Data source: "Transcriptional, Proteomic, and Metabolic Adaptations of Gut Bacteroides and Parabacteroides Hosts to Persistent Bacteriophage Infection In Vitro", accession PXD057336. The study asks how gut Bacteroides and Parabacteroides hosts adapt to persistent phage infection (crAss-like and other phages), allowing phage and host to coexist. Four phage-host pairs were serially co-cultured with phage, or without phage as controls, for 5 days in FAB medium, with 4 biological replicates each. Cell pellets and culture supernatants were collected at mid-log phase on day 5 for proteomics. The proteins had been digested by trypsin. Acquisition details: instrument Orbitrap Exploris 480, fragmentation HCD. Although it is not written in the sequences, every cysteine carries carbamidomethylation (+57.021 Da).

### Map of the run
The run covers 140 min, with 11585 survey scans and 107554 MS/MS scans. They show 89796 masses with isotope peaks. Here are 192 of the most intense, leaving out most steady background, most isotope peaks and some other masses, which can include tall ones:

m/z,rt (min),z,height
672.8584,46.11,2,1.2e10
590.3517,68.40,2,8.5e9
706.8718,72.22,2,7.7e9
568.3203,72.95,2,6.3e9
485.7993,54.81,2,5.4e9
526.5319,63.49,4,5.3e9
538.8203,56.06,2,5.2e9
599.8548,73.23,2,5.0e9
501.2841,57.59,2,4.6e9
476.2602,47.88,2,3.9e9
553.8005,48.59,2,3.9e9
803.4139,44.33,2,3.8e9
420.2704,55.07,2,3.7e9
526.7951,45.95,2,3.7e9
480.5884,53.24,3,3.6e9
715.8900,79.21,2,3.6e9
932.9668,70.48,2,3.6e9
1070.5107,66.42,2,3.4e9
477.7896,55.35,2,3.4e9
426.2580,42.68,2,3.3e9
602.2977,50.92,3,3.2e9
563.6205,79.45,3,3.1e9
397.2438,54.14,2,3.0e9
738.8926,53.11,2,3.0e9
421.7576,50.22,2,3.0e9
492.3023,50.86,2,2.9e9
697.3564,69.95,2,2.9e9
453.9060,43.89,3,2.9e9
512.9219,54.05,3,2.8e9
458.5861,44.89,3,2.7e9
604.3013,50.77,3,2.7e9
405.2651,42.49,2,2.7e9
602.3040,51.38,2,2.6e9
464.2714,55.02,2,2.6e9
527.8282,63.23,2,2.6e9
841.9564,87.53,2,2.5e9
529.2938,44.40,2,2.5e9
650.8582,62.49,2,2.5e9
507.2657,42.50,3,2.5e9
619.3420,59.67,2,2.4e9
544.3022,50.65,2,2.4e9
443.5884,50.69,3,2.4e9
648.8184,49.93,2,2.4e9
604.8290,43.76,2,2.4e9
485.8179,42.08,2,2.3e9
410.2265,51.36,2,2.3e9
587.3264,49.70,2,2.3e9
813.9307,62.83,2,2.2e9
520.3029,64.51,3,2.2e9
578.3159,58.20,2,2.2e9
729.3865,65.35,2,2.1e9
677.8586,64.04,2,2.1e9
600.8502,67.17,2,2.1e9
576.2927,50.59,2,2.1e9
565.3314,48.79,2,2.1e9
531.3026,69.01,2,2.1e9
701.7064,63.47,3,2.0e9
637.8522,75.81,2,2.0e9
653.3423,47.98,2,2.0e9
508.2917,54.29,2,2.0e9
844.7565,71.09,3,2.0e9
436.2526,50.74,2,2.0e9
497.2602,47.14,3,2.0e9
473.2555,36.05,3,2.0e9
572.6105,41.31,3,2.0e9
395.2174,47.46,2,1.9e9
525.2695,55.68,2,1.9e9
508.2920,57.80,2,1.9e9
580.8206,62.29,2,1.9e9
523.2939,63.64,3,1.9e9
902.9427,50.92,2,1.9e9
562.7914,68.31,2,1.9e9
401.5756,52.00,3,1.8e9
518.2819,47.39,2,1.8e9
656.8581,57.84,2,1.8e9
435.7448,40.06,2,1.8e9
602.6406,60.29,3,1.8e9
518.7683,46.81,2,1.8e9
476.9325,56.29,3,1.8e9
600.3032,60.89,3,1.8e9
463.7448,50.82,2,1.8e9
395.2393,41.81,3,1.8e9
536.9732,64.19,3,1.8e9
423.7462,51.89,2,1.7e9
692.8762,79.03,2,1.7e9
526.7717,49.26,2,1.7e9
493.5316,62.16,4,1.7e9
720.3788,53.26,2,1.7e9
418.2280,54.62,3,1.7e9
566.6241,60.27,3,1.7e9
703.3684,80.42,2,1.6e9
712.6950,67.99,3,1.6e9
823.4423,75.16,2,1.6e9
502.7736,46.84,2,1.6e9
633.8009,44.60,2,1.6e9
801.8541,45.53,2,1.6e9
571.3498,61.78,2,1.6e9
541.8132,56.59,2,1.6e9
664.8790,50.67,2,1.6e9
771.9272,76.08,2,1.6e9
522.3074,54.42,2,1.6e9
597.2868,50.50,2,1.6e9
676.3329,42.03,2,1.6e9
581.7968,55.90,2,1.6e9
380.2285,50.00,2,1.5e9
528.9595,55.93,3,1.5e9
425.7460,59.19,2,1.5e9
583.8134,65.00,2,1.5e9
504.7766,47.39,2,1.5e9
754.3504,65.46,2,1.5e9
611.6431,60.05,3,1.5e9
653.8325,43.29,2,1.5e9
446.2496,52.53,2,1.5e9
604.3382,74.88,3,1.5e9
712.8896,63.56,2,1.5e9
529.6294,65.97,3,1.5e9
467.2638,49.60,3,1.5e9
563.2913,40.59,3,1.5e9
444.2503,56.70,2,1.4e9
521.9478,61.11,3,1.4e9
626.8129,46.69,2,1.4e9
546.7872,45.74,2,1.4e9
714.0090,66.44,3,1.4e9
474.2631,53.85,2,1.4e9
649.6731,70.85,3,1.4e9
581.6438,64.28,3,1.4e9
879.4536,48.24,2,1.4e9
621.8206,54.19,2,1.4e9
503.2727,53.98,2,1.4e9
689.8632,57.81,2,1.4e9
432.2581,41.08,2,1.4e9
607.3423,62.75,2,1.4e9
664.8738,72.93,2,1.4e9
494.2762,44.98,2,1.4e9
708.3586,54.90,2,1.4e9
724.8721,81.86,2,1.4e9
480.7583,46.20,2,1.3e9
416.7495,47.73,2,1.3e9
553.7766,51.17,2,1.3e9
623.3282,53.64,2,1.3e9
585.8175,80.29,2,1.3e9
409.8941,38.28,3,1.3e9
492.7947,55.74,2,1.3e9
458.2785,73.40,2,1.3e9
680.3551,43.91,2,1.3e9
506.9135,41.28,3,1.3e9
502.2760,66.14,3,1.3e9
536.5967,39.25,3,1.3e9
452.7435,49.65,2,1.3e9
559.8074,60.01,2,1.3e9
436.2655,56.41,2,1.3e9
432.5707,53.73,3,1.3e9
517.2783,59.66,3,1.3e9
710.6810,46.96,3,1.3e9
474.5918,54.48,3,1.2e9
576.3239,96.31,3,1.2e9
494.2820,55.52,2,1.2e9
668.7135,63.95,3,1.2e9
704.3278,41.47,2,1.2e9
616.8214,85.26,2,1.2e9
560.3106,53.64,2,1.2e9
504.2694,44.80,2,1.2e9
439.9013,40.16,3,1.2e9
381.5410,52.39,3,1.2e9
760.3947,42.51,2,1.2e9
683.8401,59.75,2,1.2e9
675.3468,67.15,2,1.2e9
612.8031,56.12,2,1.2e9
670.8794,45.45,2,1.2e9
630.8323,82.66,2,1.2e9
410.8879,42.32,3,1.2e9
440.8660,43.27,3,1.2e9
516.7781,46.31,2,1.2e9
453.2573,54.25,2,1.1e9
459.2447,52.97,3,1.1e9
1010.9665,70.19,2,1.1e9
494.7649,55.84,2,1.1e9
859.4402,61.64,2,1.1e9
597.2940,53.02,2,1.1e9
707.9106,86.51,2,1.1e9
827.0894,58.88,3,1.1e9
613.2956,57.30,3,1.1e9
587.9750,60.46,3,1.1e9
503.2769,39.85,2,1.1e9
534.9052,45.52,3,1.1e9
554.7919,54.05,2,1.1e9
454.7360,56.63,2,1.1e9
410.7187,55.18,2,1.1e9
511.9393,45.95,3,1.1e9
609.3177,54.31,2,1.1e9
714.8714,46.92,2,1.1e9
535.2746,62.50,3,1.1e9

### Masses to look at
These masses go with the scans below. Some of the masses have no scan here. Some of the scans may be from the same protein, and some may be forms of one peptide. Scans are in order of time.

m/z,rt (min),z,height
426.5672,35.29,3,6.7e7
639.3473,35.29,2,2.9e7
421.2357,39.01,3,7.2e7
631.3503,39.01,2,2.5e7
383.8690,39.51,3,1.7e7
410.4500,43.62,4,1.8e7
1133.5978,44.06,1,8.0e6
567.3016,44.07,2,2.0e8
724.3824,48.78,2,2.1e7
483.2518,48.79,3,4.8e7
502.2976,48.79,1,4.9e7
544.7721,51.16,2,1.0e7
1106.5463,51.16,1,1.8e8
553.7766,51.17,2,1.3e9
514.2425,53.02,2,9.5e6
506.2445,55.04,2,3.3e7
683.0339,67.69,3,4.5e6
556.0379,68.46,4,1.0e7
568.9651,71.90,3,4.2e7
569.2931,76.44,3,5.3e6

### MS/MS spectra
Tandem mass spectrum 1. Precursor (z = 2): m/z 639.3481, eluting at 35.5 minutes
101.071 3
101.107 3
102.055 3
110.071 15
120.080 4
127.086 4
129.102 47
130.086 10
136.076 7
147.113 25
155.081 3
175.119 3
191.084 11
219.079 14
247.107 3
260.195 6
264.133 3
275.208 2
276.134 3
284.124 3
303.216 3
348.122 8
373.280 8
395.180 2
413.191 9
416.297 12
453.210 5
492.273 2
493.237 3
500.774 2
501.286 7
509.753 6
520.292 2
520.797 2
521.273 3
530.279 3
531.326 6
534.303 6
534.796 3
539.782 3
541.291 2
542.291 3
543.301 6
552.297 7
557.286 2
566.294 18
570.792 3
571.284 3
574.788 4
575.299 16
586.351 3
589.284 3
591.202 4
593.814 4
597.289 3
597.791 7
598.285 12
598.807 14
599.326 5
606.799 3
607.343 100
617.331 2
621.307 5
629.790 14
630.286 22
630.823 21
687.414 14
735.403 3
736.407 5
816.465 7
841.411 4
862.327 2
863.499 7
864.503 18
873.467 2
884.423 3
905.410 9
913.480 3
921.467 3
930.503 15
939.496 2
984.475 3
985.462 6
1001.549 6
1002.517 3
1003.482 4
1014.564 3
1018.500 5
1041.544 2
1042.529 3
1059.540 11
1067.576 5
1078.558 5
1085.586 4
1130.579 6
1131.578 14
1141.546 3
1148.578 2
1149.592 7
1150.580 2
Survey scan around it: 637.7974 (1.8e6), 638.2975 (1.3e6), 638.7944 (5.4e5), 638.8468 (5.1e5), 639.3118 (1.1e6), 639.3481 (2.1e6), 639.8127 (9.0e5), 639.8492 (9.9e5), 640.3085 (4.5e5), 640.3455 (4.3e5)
Matched peaks: 147.113 y1; 260.195 y2; 373.280 y3; 1078.558 y9; 539.782 y9²⁺; 1149.592 y10; 575.299 y10²⁺; 905.410 b8; 453.210 b8²⁺; 1018.500 b9; 509.753 b9²⁺; 1131.578 b10; 566.294 b10²⁺; 129.102 y1-H2O; 130.086 y1-NH3; 543.301 y10-CH4SO²⁺; 841.411 b8-CH4SO; 1067.576 b10-CH4SO; 557.286 b10-H2O²⁺; 101.107 a1; 102.055 immonium E
Candidates: {"KAGM(+15.99)TREDLLK": "99%"}
Another precursor seems to contribute: M(+15.99)AENEGVDIRK/2 at m/z 639.31, with 219.079 b2; 303.216 y2; 348.122 b3; 416.297 y3; 531.326 y4; 687.414 y6; 862.327 b8; 930.503 y8; 1059.540 y9; 1130.579 y10

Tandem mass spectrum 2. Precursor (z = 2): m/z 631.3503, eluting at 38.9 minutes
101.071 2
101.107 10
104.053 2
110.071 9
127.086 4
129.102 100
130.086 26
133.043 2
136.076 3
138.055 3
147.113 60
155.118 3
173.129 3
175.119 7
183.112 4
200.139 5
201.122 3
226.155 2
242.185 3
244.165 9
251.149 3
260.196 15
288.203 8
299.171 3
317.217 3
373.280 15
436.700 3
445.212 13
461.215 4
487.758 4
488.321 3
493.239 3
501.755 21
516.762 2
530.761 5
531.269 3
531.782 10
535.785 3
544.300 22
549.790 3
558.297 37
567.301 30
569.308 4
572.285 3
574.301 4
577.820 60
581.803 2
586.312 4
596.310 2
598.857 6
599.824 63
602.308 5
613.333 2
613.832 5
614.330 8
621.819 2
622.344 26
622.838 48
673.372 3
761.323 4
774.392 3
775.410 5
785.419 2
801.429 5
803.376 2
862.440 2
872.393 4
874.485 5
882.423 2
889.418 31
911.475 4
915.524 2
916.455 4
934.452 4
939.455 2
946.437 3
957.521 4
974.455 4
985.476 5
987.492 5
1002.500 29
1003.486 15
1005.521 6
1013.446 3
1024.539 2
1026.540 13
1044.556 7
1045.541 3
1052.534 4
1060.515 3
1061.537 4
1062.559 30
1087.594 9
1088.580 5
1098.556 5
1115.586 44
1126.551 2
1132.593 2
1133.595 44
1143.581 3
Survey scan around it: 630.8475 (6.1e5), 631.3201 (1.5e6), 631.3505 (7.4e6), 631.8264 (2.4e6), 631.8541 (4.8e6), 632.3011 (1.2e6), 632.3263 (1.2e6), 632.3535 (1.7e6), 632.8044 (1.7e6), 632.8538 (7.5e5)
Compared with scan 1, the neutral mass is about 16.00 Da lighter. The peaks in common include that scan's y1, y2 and y3. Moved by the same mass, divided by the ion's charge: that scan's b8 to 889.418, b8²⁺ to 445.212, b9 to 1002.500, b9²⁺ to 501.755, b10 to 1115.586.
Matched peaks: 147.113 y1; 260.196 y2; 373.280 y3; 1062.559 y9; 531.782 y9²⁺; 1133.595 y10; 567.301 y10²⁺; 200.139 b2; 774.392 b7; 889.418 b8; 445.212 b8²⁺; 1002.500 b9; 501.755 b9²⁺; 1115.586 b10; 558.297 b10²⁺; 129.102 y1-H2O; 130.086 y1-NH3; 242.185 y2-H2O; 1044.556 y9-H2O; 1045.541 y9-NH3; 183.112 b2-NH3; 872.393 b8-NH3; 436.700 b8-NH3²⁺; 985.476 b9-NH3; 493.239 b9-NH3²⁺; 1098.556 b10-NH3; 101.107 a1; 1087.594 a10; 622.344 precursor-H2O²⁺; 622.838 precursor-NH3²⁺; 104.053 immonium M
Candidates: {"KAGMTREDLLK": "99%"}

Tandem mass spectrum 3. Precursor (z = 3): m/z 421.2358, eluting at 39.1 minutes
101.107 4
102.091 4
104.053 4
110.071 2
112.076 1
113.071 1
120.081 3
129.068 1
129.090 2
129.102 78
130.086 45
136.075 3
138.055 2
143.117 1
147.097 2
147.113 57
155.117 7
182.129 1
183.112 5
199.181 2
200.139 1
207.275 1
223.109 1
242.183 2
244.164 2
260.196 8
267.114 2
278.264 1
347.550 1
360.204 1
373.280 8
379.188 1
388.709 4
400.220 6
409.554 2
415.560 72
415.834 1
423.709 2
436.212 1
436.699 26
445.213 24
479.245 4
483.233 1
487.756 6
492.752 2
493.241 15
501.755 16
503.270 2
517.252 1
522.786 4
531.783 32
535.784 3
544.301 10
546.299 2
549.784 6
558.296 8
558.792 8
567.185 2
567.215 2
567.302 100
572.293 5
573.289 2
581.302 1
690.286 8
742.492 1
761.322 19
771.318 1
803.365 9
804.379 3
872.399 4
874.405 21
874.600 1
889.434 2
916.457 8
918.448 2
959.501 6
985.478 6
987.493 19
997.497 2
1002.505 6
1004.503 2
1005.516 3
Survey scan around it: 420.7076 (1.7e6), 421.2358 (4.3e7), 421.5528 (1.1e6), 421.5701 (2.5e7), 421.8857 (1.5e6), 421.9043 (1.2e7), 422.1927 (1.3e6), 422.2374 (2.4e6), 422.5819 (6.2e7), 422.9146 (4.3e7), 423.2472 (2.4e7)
Same neutral mass as scan 2, in a different charge state and at about the same time. Shared peaks include scan 2's b9, b9²⁺, b10²⁺, y1, y2, y3, y9²⁺ and y10²⁺.
Matched peaks: 147.113 y1; 260.196 y2; 373.280 y3; 503.270 y8²⁺; 531.783 y9²⁺; 567.302 y10²⁺; 200.139 b2; 445.213 b8²⁺; 1002.505 b9; 501.755 b9²⁺; 558.296 b10²⁺; 129.102 y1-H2O; 130.086 y1-NH3; 242.183 y2-H2O; 558.792 y10-NH3²⁺; 182.129 b2-H2O; 183.112 b2-NH3; 120.081 b3-H2O²⁺; 379.188 b7-NH3²⁺; 872.399 b8-NH3; 436.212 b8-H2O²⁺; 436.699 b8-NH3²⁺; 985.478 b9-NH3; 492.752 b9-H2O²⁺; 493.241 b9-NH3²⁺; 549.784 b10-NH3²⁺; 101.107 a1; 415.560 precursor-NH3³⁺; 104.053 immonium M
Candidates: {"KAGMTREDLLK": "99%"}

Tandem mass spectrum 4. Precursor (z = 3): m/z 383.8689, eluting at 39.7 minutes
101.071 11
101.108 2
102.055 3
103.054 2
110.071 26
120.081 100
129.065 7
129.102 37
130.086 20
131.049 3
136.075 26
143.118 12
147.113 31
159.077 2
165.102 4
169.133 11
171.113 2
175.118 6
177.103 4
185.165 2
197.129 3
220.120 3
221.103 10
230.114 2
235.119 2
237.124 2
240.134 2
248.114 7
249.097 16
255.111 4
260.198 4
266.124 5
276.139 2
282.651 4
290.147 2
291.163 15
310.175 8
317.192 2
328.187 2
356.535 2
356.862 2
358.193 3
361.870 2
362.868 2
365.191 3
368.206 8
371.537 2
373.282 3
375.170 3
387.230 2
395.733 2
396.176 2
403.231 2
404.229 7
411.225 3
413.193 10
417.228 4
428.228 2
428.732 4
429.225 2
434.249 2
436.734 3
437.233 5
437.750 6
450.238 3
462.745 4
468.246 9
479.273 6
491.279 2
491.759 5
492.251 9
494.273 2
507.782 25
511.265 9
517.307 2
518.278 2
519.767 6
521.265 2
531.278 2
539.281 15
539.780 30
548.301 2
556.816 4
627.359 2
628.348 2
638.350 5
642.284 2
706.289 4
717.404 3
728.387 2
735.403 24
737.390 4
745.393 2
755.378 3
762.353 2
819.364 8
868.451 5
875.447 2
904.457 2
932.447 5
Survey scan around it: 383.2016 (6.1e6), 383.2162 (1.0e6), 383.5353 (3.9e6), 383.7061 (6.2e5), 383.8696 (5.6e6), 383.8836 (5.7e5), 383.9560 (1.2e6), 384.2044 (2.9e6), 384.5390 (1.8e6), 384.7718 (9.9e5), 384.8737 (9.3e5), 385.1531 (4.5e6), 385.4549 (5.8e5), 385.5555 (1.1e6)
Against scan 1, this peptide measures about 128.10 Da lighter. Recurring here: that scan's y1, y2, y3 and y9²⁺.
Matched peaks: 147.113 y1; 260.198 y2; 373.282 y3; 387.230 y6²⁺; 437.750 y7²⁺; 511.265 y8²⁺; 539.780 y9²⁺; 129.065 b2; 129.102 y1-H2O; 130.086 y1-NH3; 479.273 y8-CH4SO²⁺; 507.782 y9-CH4SO²⁺; 531.278 y9-NH3²⁺; 101.071 a2; 101.108 immonium K; 102.055 immonium E
Candidates: {"AGM(+15.99)TREDLLK": "99%"}
Another precursor seems to contribute: FQHPVAGTYK/3 at m/z 383.20, with 310.175 y2; 411.225 y3; 413.193 b3; 468.246 y4; 539.281 y5; 638.350 y6; 735.403 y7

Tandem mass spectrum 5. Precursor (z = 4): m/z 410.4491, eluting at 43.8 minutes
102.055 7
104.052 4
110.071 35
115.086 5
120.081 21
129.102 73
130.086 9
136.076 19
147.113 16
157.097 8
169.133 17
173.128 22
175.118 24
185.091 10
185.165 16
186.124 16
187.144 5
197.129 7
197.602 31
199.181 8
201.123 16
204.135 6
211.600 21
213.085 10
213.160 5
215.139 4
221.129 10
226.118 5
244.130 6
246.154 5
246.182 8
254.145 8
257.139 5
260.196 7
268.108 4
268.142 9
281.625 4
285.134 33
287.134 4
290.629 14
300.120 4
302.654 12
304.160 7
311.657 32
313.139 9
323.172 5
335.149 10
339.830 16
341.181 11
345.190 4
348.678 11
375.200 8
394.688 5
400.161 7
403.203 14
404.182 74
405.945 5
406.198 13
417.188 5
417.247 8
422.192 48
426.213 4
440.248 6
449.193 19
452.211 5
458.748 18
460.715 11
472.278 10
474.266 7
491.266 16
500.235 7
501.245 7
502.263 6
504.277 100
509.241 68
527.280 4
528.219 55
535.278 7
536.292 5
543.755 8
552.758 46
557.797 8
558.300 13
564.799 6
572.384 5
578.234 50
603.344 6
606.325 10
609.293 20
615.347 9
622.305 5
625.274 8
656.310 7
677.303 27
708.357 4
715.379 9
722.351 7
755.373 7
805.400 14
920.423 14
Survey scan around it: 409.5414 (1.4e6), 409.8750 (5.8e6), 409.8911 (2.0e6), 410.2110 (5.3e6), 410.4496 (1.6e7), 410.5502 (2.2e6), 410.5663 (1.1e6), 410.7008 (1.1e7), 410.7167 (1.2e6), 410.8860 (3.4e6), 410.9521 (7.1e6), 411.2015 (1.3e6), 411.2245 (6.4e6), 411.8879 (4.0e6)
Matched peaks: 175.118 y1; 335.149 y2; 449.193 y3; 578.234 y4; 677.303 y5; 805.400 y6; 403.203 y6²⁺; 920.423 y7; 460.715 y7²⁺; 509.241 y8²⁺; 339.830 y8³⁺; 552.758 y9²⁺; 501.245 y12³⁺; 285.134 b2; 422.192 b3; 211.600 b3²⁺; 535.278 b4; 268.142 b4²⁺; 622.305 b5; 311.657 b5²⁺; 394.688 y6-NH3²⁺; 500.235 y8-H2O²⁺; 543.755 y9-H2O²⁺; 404.182 b3-H2O; 302.654 b5-H2O²⁺; 257.139 a2; 405.945 precursor-H2O⁴⁺; 406.198 precursor-NH3⁴⁺; 157.097 internal-SP-CO; 173.128 internal-IS-CO; 185.091 internal-SP; 201.123 internal-IS; 213.085 internal-PD; 244.130 internal-DK; 300.120 internal-SPD; 341.181 internal-PDK; 440.248 internal-PDKV; 102.055 immonium E; 110.071 immonium H; 120.081 immonium F
Candidates: {"HFHISPDKVENCR": "99%"}
Another precursor seems to contribute: FHDQPVSIER/3 at m/z 409.87, with 304.160 y2; 400.161 b3; 417.247 y3; 504.277 y4; 528.219 b4; 603.344 y5; 625.274 b5

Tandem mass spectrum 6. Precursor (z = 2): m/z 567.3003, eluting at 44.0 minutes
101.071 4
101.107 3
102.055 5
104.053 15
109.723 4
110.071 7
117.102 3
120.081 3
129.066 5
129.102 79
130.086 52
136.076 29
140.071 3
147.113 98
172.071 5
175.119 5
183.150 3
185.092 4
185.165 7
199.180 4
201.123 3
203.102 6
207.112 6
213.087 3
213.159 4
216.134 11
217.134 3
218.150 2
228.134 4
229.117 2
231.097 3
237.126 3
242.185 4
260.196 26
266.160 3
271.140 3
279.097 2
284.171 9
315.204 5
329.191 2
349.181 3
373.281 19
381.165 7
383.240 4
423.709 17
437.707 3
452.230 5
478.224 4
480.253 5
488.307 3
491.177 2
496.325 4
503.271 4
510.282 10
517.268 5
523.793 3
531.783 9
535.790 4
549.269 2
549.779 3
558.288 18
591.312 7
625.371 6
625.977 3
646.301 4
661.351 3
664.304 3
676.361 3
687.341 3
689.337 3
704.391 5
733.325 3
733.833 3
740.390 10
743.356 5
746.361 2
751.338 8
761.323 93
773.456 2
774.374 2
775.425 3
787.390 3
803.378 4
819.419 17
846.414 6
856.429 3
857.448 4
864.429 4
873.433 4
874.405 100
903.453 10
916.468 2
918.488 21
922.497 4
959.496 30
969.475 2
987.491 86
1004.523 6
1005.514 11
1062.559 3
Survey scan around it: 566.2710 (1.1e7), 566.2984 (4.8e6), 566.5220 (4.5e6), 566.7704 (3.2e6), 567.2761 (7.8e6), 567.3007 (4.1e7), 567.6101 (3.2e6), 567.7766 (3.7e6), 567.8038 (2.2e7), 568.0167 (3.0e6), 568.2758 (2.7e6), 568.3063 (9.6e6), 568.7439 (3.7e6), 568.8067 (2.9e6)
Relative to scan 4, the neutral mass is about 16.00 Da lighter. Shared peaks include that scan's b2, y1, y2 and y3. Moved by the same mass, divided by the ion's charge: that scan's y8²⁺ to 503.271, y9²⁺ to 531.783.
Matched peaks: 147.113 y1; 260.196 y2; 373.281 y3; 488.307 y4; 773.456 y6; 503.271 y8²⁺; 1062.559 y9; 531.783 y9²⁺; 129.066 b2; 646.301 b6; 761.323 b7; 381.165 b7²⁺; 874.405 b8; 437.707 b8²⁺; 987.491 b9; 129.102 y1-H2O; 130.086 y1-NH3; 242.185 y2-H2O; 969.475 b9-H2O; 101.071 a2; 733.325 a7; 846.414 a8; 959.496 a9; 201.123 internal-DL-CO; 229.117 internal-DL; 101.107 immonium K; 102.055 immonium E; 104.053 immonium M
Candidates: {"AGMTREDLLK": "99%"}
Another precursor seems to contribute: SKVDLLESSR/2 at m/z 567.31, with 175.119 y1; 216.134 b2; 315.204 b3; 349.181 y3; 478.224 y4; 591.312 y5; 704.391 y6; 819.419 y7; 918.488 y8

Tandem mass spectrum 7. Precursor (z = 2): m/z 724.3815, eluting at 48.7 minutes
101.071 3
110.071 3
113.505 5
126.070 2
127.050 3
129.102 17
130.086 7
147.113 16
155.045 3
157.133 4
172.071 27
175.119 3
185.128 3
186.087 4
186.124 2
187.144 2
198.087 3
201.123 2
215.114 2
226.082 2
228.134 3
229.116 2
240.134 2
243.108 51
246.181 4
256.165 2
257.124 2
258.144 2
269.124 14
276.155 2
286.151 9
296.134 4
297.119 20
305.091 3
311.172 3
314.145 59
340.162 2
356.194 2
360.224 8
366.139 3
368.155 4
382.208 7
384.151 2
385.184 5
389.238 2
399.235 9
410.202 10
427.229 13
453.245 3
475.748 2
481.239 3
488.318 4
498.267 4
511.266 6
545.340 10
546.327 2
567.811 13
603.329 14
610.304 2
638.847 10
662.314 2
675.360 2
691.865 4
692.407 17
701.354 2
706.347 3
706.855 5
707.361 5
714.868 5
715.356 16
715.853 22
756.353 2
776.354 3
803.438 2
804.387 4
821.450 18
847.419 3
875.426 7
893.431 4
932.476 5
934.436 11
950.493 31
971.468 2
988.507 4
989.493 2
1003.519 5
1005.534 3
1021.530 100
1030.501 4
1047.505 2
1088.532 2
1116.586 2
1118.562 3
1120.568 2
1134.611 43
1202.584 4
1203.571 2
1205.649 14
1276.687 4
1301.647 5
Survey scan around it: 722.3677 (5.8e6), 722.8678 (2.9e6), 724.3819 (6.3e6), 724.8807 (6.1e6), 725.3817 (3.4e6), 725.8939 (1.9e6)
Matched peaks: 147.113 y1; 246.181 y2; 360.224 y3; 488.318 y4; 545.340 y5; 692.407 y6; 821.450 y7; 950.493 y8; 475.748 y8²⁺; 1021.530 y9; 511.266 y9²⁺; 1134.611 y10; 567.811 y10²⁺; 1205.649 y11; 603.329 y11²⁺; 1276.687 y12; 638.847 y12²⁺; 172.071 b2; 243.108 b3; 314.145 b4; 427.229 b5; 498.267 b6; 756.353 b8; 1088.532 b11; 1202.584 b12; 1301.647 b13; 129.102 y1-H2O; 130.086 y1-NH3; 803.438 y7-H2O; 932.476 y8-H2O; 1003.519 y9-H2O; 155.045 b2-NH3; 226.082 b3-NH3; 296.134 b4-H2O; 297.119 b4-NH3; 410.202 b5-NH3; 481.239 b6-NH3; 215.114 a3; 286.151 a4; 399.235 a5; 157.133 internal-AI-CO; 185.128 internal-AI; 186.087 internal-NA; 186.124 internal-GK; 256.165 internal-AAI; 257.124 internal-NAA
Candidates: {"GNAAIAEEFGKNVK": "99%"}

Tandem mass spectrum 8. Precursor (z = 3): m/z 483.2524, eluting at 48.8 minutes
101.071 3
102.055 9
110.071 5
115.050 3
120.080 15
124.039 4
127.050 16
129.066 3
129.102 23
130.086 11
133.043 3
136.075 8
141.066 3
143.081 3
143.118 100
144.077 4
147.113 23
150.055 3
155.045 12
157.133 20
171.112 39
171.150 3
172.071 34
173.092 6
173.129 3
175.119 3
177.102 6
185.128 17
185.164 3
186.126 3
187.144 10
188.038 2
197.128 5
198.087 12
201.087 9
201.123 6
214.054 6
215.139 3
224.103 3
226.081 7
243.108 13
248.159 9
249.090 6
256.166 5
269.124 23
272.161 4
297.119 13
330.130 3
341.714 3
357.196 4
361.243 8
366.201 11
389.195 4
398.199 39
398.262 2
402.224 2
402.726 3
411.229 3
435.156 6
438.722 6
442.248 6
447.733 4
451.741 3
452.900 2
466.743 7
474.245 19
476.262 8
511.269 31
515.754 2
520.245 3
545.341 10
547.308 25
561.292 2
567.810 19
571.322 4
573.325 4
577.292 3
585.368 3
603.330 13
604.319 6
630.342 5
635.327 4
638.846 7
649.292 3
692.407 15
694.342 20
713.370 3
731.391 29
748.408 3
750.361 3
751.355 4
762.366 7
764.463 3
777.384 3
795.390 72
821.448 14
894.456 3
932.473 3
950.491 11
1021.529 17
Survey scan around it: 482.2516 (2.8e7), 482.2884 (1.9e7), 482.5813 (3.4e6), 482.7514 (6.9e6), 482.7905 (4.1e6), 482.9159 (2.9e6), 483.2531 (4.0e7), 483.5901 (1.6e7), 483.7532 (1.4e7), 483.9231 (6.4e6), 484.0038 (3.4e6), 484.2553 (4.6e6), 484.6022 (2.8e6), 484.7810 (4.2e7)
Same neutral mass as scan 7, in a different charge state and at about the same time. Recurring here: scan 7's y6, y7, y8, y9, y9²⁺, y10²⁺, y11²⁺ and y12²⁺.
Matched peaks: 147.113 y1; 545.341 y5; 692.407 y6; 821.448 y7; 411.229 y7²⁺; 950.491 y8; 1021.529 y9; 511.269 y9²⁺; 567.810 y10²⁺; 603.330 y11²⁺; 638.846 y12²⁺; 172.071 b2; 243.108 b3; 129.102 y1-H2O; 130.086 y1-NH3; 402.224 y7-H2O²⁺; 932.473 y8-H2O; 466.743 y8-H2O²⁺; 155.045 b2-NH3; 226.081 b3-NH3; 297.119 b4-NH3; 144.077 a2; 256.166 internal-AAI; 330.130 internal-AEE; 102.055 immonium E; 120.080 immonium F
Candidates: {"GNAAIAEEFGKNVK": "90%"}
Another precursor seems to contribute: AVTM(+15.99)ADITK/2 at m/z 483.25, with 171.112 b2; 248.159 y2; 272.161 b3; 361.243 y3; 547.308 y5; 694.342 y6; 795.390 y7; 894.456 y8

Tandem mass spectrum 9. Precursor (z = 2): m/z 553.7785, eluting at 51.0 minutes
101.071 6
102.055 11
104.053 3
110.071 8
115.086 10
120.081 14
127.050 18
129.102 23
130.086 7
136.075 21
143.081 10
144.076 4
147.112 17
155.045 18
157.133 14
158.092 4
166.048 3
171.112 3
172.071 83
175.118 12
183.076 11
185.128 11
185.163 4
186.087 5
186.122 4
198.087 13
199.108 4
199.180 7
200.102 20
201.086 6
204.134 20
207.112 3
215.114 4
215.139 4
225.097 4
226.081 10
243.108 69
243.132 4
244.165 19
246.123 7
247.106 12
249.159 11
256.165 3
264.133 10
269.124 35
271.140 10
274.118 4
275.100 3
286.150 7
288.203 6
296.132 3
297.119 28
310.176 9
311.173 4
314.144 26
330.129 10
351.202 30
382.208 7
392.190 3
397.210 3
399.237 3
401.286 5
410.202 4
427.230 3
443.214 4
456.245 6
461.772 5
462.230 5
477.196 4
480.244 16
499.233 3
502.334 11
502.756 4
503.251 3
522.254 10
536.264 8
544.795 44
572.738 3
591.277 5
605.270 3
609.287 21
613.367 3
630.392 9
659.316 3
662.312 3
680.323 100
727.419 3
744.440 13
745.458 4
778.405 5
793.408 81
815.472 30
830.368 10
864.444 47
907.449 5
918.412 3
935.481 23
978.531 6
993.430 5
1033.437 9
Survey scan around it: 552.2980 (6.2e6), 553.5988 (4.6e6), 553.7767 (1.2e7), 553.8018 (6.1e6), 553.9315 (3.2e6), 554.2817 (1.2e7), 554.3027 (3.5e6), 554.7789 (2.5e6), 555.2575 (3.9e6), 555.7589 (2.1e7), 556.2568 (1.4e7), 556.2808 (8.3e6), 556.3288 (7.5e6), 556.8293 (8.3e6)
Relative to scan 8, this peptide measures about 341.19 Da lighter. The peaks in common include that scan's b2, b3 and y1. Moved by the same mass, divided by the ion's charge: that scan's y7 to 480.244 (y4 here), y8 to 609.287 (y5 here), y9 to 680.323 (y6 here), y10²⁺ to 397.210 (y7²⁺ here).
Matched peaks: 147.112 y1; 204.134 y2; 351.202 y3; 480.244 y4; 609.287 y5; 680.323 y6; 793.408 y7; 397.210 y7²⁺; 864.444 y8; 935.481 y9; 172.071 b2; 243.108 b3; 314.144 b4; 427.230 b5; 129.102 y1-H2O; 130.086 y1-NH3; 186.122 y2-H2O; 462.230 y4-H2O; 591.277 y5-H2O; 662.312 y6-H2O; 155.045 b2-NH3; 225.097 b3-H2O; 226.081 b3-NH3; 296.132 b4-H2O; 297.119 b4-NH3; 410.202 b5-NH3; 144.076 a2; 215.114 a3; 286.150 a4; 399.237 a5; 115.086 internal-AA-CO; 143.081 internal-AA; 157.133 internal-AI-CO; 158.092 internal-NA-CO; 183.076 internal-AE-H2O; 185.128 internal-AI; 186.087 internal-NA; 201.086 internal-AE; 256.165 internal-AAI; 330.129 internal-AEE; 443.214 internal-IAEE; 477.196 internal-AEEF; 102.055 immonium E; 120.081 immonium F
Candidates: {"GNAAIAEEFGK": "99%"}
Another precursor seems to contribute: QYANQTLLR/2 at m/z 553.80, with 175.118 y1; 288.203 y2; 401.286 y3; 502.334 y4; 605.270 b5; 630.392 y5; 744.440 y6; 815.472 y7; 978.531 y8

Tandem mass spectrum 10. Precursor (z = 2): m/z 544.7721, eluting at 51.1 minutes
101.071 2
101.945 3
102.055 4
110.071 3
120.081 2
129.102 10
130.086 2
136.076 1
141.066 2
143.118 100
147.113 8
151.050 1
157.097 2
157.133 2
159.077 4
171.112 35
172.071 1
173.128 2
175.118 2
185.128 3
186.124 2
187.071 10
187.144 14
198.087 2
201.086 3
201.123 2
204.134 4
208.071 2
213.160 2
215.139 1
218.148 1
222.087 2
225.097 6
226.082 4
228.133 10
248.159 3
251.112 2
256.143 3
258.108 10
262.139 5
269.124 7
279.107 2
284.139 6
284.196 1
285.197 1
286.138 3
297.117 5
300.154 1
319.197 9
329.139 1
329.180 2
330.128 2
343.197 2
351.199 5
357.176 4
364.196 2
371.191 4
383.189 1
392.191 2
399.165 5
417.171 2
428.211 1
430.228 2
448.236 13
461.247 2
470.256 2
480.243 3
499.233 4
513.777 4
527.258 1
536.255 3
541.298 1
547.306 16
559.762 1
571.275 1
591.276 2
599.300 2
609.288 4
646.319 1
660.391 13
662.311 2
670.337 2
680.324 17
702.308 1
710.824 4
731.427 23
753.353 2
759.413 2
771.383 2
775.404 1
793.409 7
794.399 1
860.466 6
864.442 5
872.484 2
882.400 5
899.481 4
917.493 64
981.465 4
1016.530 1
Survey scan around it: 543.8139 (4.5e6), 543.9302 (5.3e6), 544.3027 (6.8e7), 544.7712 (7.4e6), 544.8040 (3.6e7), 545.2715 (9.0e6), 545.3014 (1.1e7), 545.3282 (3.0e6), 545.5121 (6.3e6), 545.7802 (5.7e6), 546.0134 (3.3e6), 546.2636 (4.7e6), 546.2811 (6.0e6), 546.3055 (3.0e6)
Matched peaks: -
Candidates: none found

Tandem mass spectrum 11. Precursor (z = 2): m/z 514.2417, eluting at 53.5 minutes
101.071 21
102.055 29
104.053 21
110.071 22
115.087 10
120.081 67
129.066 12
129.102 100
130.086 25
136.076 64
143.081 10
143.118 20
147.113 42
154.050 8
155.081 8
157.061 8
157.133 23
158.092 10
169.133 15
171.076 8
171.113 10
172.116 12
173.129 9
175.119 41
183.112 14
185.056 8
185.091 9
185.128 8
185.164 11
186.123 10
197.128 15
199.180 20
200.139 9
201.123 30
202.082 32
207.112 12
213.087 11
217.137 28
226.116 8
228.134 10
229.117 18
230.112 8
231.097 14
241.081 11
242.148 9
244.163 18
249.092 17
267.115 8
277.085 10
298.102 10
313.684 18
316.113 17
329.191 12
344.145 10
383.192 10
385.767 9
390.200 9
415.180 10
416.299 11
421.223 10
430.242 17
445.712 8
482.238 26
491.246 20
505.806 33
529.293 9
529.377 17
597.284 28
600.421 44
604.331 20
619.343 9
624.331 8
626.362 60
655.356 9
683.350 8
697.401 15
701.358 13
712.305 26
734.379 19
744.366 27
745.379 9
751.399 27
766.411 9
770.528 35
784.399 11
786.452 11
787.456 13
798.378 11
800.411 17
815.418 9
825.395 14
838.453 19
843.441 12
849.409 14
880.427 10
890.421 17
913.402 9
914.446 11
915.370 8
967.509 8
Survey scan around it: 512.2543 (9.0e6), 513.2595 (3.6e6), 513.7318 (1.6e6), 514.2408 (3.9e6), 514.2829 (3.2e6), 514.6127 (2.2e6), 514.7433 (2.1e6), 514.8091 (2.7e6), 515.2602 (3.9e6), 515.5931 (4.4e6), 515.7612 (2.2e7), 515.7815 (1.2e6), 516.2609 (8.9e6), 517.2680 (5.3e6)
Matched peaks: 147.113 y1; 390.200 y3; 491.246 y4; 604.331 y5; 751.399 y6; 277.085 b2; 129.102 y1-H2O; 130.086 y1-NH3; 213.087 b2-CH4SO; 249.092 a2; 102.055 immonium E; 104.053 immonium M; 120.081 immonium F
Candidates: {"M(+15.99)EFLTNEK": "99%"}
Another precursor seems to contribute: GKGAPEGFVAPVTPGR/3 at m/z 513.95, with 175.119 y1; 186.123 b2; 329.191 y3; 430.242 y4; 626.362 y6; 697.401 y7; 744.366 b8; 843.441 b9

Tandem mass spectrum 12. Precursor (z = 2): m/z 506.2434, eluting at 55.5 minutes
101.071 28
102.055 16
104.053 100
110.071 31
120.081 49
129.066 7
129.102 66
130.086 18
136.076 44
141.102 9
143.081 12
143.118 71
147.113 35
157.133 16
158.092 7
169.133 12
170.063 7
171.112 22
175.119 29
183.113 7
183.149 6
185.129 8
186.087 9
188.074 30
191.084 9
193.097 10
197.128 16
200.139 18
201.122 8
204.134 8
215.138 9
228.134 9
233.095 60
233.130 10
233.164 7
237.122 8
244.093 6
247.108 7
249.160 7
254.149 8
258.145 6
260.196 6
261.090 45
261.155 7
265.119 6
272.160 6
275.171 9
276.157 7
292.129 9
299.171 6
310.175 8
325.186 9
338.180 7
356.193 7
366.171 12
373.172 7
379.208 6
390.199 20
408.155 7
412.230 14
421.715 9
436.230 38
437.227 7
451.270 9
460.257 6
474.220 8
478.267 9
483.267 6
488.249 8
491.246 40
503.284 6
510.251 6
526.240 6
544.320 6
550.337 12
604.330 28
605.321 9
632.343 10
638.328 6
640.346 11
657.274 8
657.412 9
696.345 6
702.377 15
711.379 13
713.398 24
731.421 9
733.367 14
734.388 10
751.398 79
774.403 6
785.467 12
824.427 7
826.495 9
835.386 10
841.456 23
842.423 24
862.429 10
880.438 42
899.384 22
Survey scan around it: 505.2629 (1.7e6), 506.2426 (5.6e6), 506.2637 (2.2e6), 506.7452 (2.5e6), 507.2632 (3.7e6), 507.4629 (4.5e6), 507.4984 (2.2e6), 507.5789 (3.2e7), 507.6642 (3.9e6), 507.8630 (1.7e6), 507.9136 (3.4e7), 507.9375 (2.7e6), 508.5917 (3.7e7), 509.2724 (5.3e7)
Against scan 11, the neutral mass is about 16.00 Da lighter. The peaks in common include scan 11's y1, y3, y4, y5 and y6. Shifted by that mass: that scan's b2 to 261.090.
Matched peaks: 147.113 y1; 276.157 y2; 390.199 y3; 491.246 y4; 604.330 y5; 751.398 y6; 880.438 y7; 261.090 b2; 408.155 b3; 129.102 y1-H2O; 130.086 y1-NH3; 258.145 y2-H2O; 373.172 y3-NH3; 474.220 y4-NH3; 237.122 y4-H2O²⁺; 862.429 y7-H2O; 233.095 a2; 102.055 immonium E; 104.053 immonium M; 120.081 immonium F
Candidates: {"MEFLTNEK": "99%"}

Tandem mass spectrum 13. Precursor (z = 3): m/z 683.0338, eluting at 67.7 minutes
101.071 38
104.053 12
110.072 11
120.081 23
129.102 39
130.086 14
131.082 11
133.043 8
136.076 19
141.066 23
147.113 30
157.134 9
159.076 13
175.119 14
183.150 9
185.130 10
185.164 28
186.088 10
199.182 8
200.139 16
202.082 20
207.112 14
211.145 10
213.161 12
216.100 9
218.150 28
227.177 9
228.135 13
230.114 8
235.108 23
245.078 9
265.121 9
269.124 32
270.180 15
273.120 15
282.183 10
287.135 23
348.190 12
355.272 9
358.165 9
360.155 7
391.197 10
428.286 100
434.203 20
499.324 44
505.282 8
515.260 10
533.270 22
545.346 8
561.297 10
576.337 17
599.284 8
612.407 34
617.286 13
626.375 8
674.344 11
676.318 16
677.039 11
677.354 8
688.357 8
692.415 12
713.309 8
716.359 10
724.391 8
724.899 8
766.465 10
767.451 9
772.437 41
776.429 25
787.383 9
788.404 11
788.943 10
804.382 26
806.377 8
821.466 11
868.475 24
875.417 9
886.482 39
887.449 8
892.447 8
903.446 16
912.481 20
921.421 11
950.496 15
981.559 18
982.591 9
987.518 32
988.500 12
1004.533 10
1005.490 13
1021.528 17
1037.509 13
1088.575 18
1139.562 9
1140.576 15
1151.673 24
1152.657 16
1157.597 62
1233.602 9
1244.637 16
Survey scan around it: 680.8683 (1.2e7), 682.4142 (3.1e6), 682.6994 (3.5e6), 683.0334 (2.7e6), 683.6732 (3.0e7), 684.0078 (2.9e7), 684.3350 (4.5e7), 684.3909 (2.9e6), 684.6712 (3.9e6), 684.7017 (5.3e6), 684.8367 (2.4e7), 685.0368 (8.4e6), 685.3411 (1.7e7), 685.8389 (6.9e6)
Matched peaks: 147.113 y1; 545.346 y5; 692.415 y6; 821.466 y7; 950.496 y8; 1021.528 y9; 724.391 y14²⁺; 245.078 b2; 358.165 b3; 912.481 b9; 129.102 y1-H2O; 130.086 y1-NH3; 892.447 b17-NH3²⁺; 677.039 precursor-NH3³⁺; 120.081 immonium F; 724.899 y14²⁺ 13C
Candidates: {"EDLLKGNAAIAEEFGKNVK as its M+1 isotope": "90%"}

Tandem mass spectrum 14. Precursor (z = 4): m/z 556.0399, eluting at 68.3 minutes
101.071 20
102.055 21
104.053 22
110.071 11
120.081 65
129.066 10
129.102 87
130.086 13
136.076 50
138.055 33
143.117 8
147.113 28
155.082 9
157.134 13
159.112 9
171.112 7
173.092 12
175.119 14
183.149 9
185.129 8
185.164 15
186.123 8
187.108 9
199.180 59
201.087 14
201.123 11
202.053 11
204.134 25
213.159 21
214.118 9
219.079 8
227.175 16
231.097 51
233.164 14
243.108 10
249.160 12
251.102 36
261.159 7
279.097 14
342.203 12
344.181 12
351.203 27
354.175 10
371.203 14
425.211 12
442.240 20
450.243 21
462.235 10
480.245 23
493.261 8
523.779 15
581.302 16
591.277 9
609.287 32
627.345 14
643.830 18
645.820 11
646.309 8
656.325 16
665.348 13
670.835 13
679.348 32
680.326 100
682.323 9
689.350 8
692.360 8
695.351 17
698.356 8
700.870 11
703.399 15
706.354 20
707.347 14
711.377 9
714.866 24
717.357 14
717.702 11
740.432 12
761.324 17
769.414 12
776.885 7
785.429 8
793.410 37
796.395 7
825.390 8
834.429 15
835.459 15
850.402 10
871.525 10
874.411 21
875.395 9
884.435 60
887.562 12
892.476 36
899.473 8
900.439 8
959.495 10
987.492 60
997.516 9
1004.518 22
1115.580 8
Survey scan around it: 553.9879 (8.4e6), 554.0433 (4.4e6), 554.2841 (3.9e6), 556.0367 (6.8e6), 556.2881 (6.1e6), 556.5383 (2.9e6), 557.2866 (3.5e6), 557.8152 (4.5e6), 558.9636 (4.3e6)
Compared with scan 6, the neutral mass is about 1087.54 Da heavier. Shared peaks include that scan's b2, b7, b8, b9 and y1.
Matched peaks: 147.113 y1; 204.134 y2; 351.203 y3; 480.245 y4; 609.287 y5; 680.326 y6; 793.410 y7; 698.356 y19³⁺; 129.066 b2; 761.324 b7; 874.411 b8; 987.492 b9; 1115.580 b10; 643.830 b12²⁺; 679.348 b13²⁺; 714.866 b14²⁺; 581.302 b17³⁺; 129.102 y1-H2O; 130.086 y1-NH3; 186.123 y2-H2O; 187.108 y2-NH3; 462.235 y4-H2O; 591.277 y5-H2O; 670.835 b13-NH3²⁺; 706.354 b14-NH3²⁺; 101.071 a2; 959.495 a9; 243.108 internal-GNA; 342.203 internal-DLL; 371.203 internal-KGNA; 102.055 immonium E; 104.053 immonium M; 120.081 immonium F
Candidates: {"AGMTREDLLKGNAAIAEEFGK": "99%"}

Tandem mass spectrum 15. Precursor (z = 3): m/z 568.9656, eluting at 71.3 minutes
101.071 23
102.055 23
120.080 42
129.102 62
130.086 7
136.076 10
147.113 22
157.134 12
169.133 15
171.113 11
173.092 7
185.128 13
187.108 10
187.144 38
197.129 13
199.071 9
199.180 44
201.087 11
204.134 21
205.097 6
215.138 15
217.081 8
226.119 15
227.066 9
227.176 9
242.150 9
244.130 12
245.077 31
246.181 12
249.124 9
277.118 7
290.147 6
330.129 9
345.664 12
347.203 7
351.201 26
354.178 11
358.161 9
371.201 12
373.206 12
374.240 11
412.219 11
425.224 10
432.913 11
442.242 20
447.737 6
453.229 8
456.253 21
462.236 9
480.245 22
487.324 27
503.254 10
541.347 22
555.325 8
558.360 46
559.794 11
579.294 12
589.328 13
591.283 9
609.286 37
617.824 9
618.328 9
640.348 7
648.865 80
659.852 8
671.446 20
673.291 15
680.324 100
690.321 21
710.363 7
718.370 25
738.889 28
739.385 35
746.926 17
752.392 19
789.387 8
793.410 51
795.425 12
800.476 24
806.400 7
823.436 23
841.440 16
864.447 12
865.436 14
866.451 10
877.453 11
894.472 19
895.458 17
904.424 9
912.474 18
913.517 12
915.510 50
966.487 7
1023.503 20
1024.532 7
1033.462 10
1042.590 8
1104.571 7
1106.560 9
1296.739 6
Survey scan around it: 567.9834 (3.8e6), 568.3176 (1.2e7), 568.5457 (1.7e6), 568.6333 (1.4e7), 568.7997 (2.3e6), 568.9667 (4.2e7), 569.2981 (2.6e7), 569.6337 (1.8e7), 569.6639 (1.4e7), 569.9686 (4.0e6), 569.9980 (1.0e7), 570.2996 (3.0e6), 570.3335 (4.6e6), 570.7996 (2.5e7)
Against scan 14, the neutral mass is about 516.26 Da lighter. The peaks in common include that scan's y1, y2, y3, y4, y5, y6 and y7. Moved by the same mass: that scan's b8 to 358.161 (b3 here).
Matched peaks: 147.113 y1; 204.134 y2; 351.201 y3; 480.245 y4; 609.286 y5; 680.324 y6; 793.410 y7; 864.447 y8; 617.824 y12²⁺; 245.077 b2; 358.161 b3; 841.440 b8; 912.474 b9; 129.102 y1-H2O; 130.086 y1-NH3; 187.108 y2-NH3; 462.236 y4-H2O; 591.283 y5-H2O; 227.066 b2-H2O; 453.229 b4-H2O; 752.392 b7-H2O; 823.436 b8-H2O; 412.219 b8-H2O²⁺; 894.472 b9-H2O; 895.458 b9-NH3; 447.737 b9-H2O²⁺; 102.055 a1; 217.081 a2; 330.129 internal-AEE; 371.201 internal-KGNA; 120.080 immonium F; 618.328 y12²⁺ 13C
Candidates: {"EDLLKGNAAIAEEFGK": "99%"}
Another precursor seems to contribute: DKFGNQVDELALQVK/3 at m/z 568.64, with 244.130 b2; 246.181 y2; 374.240 y3; 487.324 y4; 558.360 y5; 671.446 y6; 690.321 b6; 789.387 b7; 915.510 y8; 1033.462 b9

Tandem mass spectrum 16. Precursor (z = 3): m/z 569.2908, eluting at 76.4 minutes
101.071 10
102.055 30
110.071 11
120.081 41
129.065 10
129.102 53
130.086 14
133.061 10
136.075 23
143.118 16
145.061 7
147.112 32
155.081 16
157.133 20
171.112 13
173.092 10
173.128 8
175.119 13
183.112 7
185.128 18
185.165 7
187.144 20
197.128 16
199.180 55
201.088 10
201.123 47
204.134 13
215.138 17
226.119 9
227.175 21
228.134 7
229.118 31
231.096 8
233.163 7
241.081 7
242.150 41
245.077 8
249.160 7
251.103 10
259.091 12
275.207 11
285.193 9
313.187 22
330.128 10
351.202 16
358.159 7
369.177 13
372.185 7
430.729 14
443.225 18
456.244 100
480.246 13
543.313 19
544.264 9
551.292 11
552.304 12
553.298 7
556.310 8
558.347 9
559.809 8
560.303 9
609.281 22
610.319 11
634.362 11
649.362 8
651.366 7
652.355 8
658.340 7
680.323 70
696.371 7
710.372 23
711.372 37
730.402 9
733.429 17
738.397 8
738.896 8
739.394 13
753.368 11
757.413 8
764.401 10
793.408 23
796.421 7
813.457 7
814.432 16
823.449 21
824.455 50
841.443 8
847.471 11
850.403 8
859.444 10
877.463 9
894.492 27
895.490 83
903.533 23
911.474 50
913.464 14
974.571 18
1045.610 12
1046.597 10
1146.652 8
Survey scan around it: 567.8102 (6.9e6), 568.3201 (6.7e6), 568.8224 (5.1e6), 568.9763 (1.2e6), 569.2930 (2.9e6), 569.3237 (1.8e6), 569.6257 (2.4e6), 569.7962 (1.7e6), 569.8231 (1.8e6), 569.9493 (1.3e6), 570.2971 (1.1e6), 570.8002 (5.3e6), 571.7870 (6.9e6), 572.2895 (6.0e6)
Against scan 15, the neutral mass is about 0.98 Da heavier. Shared peaks include scan 15's b3, y1, y2, y3, y4, y5, y6 and y7. Moved by the same mass: that scan's b9 to 913.464.
Matched peaks: 147.112 y1; 204.134 y2; 351.202 y3; 480.246 y4; 609.281 y5; 680.323 y6; 793.408 y7; 245.077 b2; 358.159 b3; 913.464 b9; 129.102 y1-H2O; 130.086 y1-NH3; 753.368 b7-H2O; 102.055 a1; 120.081 immonium F
Candidates: {"EDLLKGN(+0.98)AAIAEEFGK": "85%"}

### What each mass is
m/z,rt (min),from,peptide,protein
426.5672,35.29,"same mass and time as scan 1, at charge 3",KAGM(+15.99)TREDLLK,Malate dehydrogenase (A0A414LDH9)
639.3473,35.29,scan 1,KAGM(+15.99)TREDLLK,Malate dehydrogenase (A0A414LDH9)
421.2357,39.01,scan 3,KAGMTREDLLK,Malate dehydrogenase (A0A414LDH9)
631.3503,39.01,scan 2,KAGMTREDLLK,Malate dehydrogenase (A0A414LDH9)
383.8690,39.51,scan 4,AGM(+15.99)TREDLLK,Malate dehydrogenase (A0A414LDH9)
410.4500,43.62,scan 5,HFHISPDKVENCR,Malate dehydrogenase (A0A414LDH9)
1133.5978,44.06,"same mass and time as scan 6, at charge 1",AGMTREDLLK,Malate dehydrogenase (A0A414LDH9)
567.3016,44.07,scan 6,AGMTREDLLK,Malate dehydrogenase (A0A414LDH9)
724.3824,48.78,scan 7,GNAAIAEEFGKNVK,Malate dehydrogenase (A0A414LDH9)
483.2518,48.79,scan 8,GNAAIAEEFGKNVK,Malate dehydrogenase (A0A414LDH9)
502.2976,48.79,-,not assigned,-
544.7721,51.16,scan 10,not assigned,-
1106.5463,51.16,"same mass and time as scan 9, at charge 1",GNAAIAEEFGK,Malate dehydrogenase (A0A414LDH9)
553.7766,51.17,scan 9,GNAAIAEEFGK,Malate dehydrogenase (A0A414LDH9)
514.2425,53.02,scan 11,M(+15.99)EFLTNEK,Malate dehydrogenase (A0A414LDH9)
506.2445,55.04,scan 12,MEFLTNEK,Malate dehydrogenase (A0A414LDH9)
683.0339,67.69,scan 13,EDLLKGNAAIAEEFGKNVK as its M+1 isotope,Malate dehydrogenase (A0A414LDH9)
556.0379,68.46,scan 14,AGMTREDLLKGNAAIAEEFGK,Malate dehydrogenase (A0A414LDH9)
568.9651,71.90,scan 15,EDLLKGNAAIAEEFGK,Malate dehydrogenase (A0A414LDH9)
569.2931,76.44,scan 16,EDLLKGN(+0.98)AAIAEEFGK,Malate dehydrogenase (A0A414LDH9)

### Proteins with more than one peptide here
- Scans 1, 2, 3, 4, 5, 6, 7, 8, 9, 11, 12, 13, 14, 15 and 16: 9 peptides of Malate dehydrogenase (DW712_09055, A0A414LDH9, Bacteroides intestinalis). These scans cover residues 1-8, 87-111 and 163-175 of its 333 residues.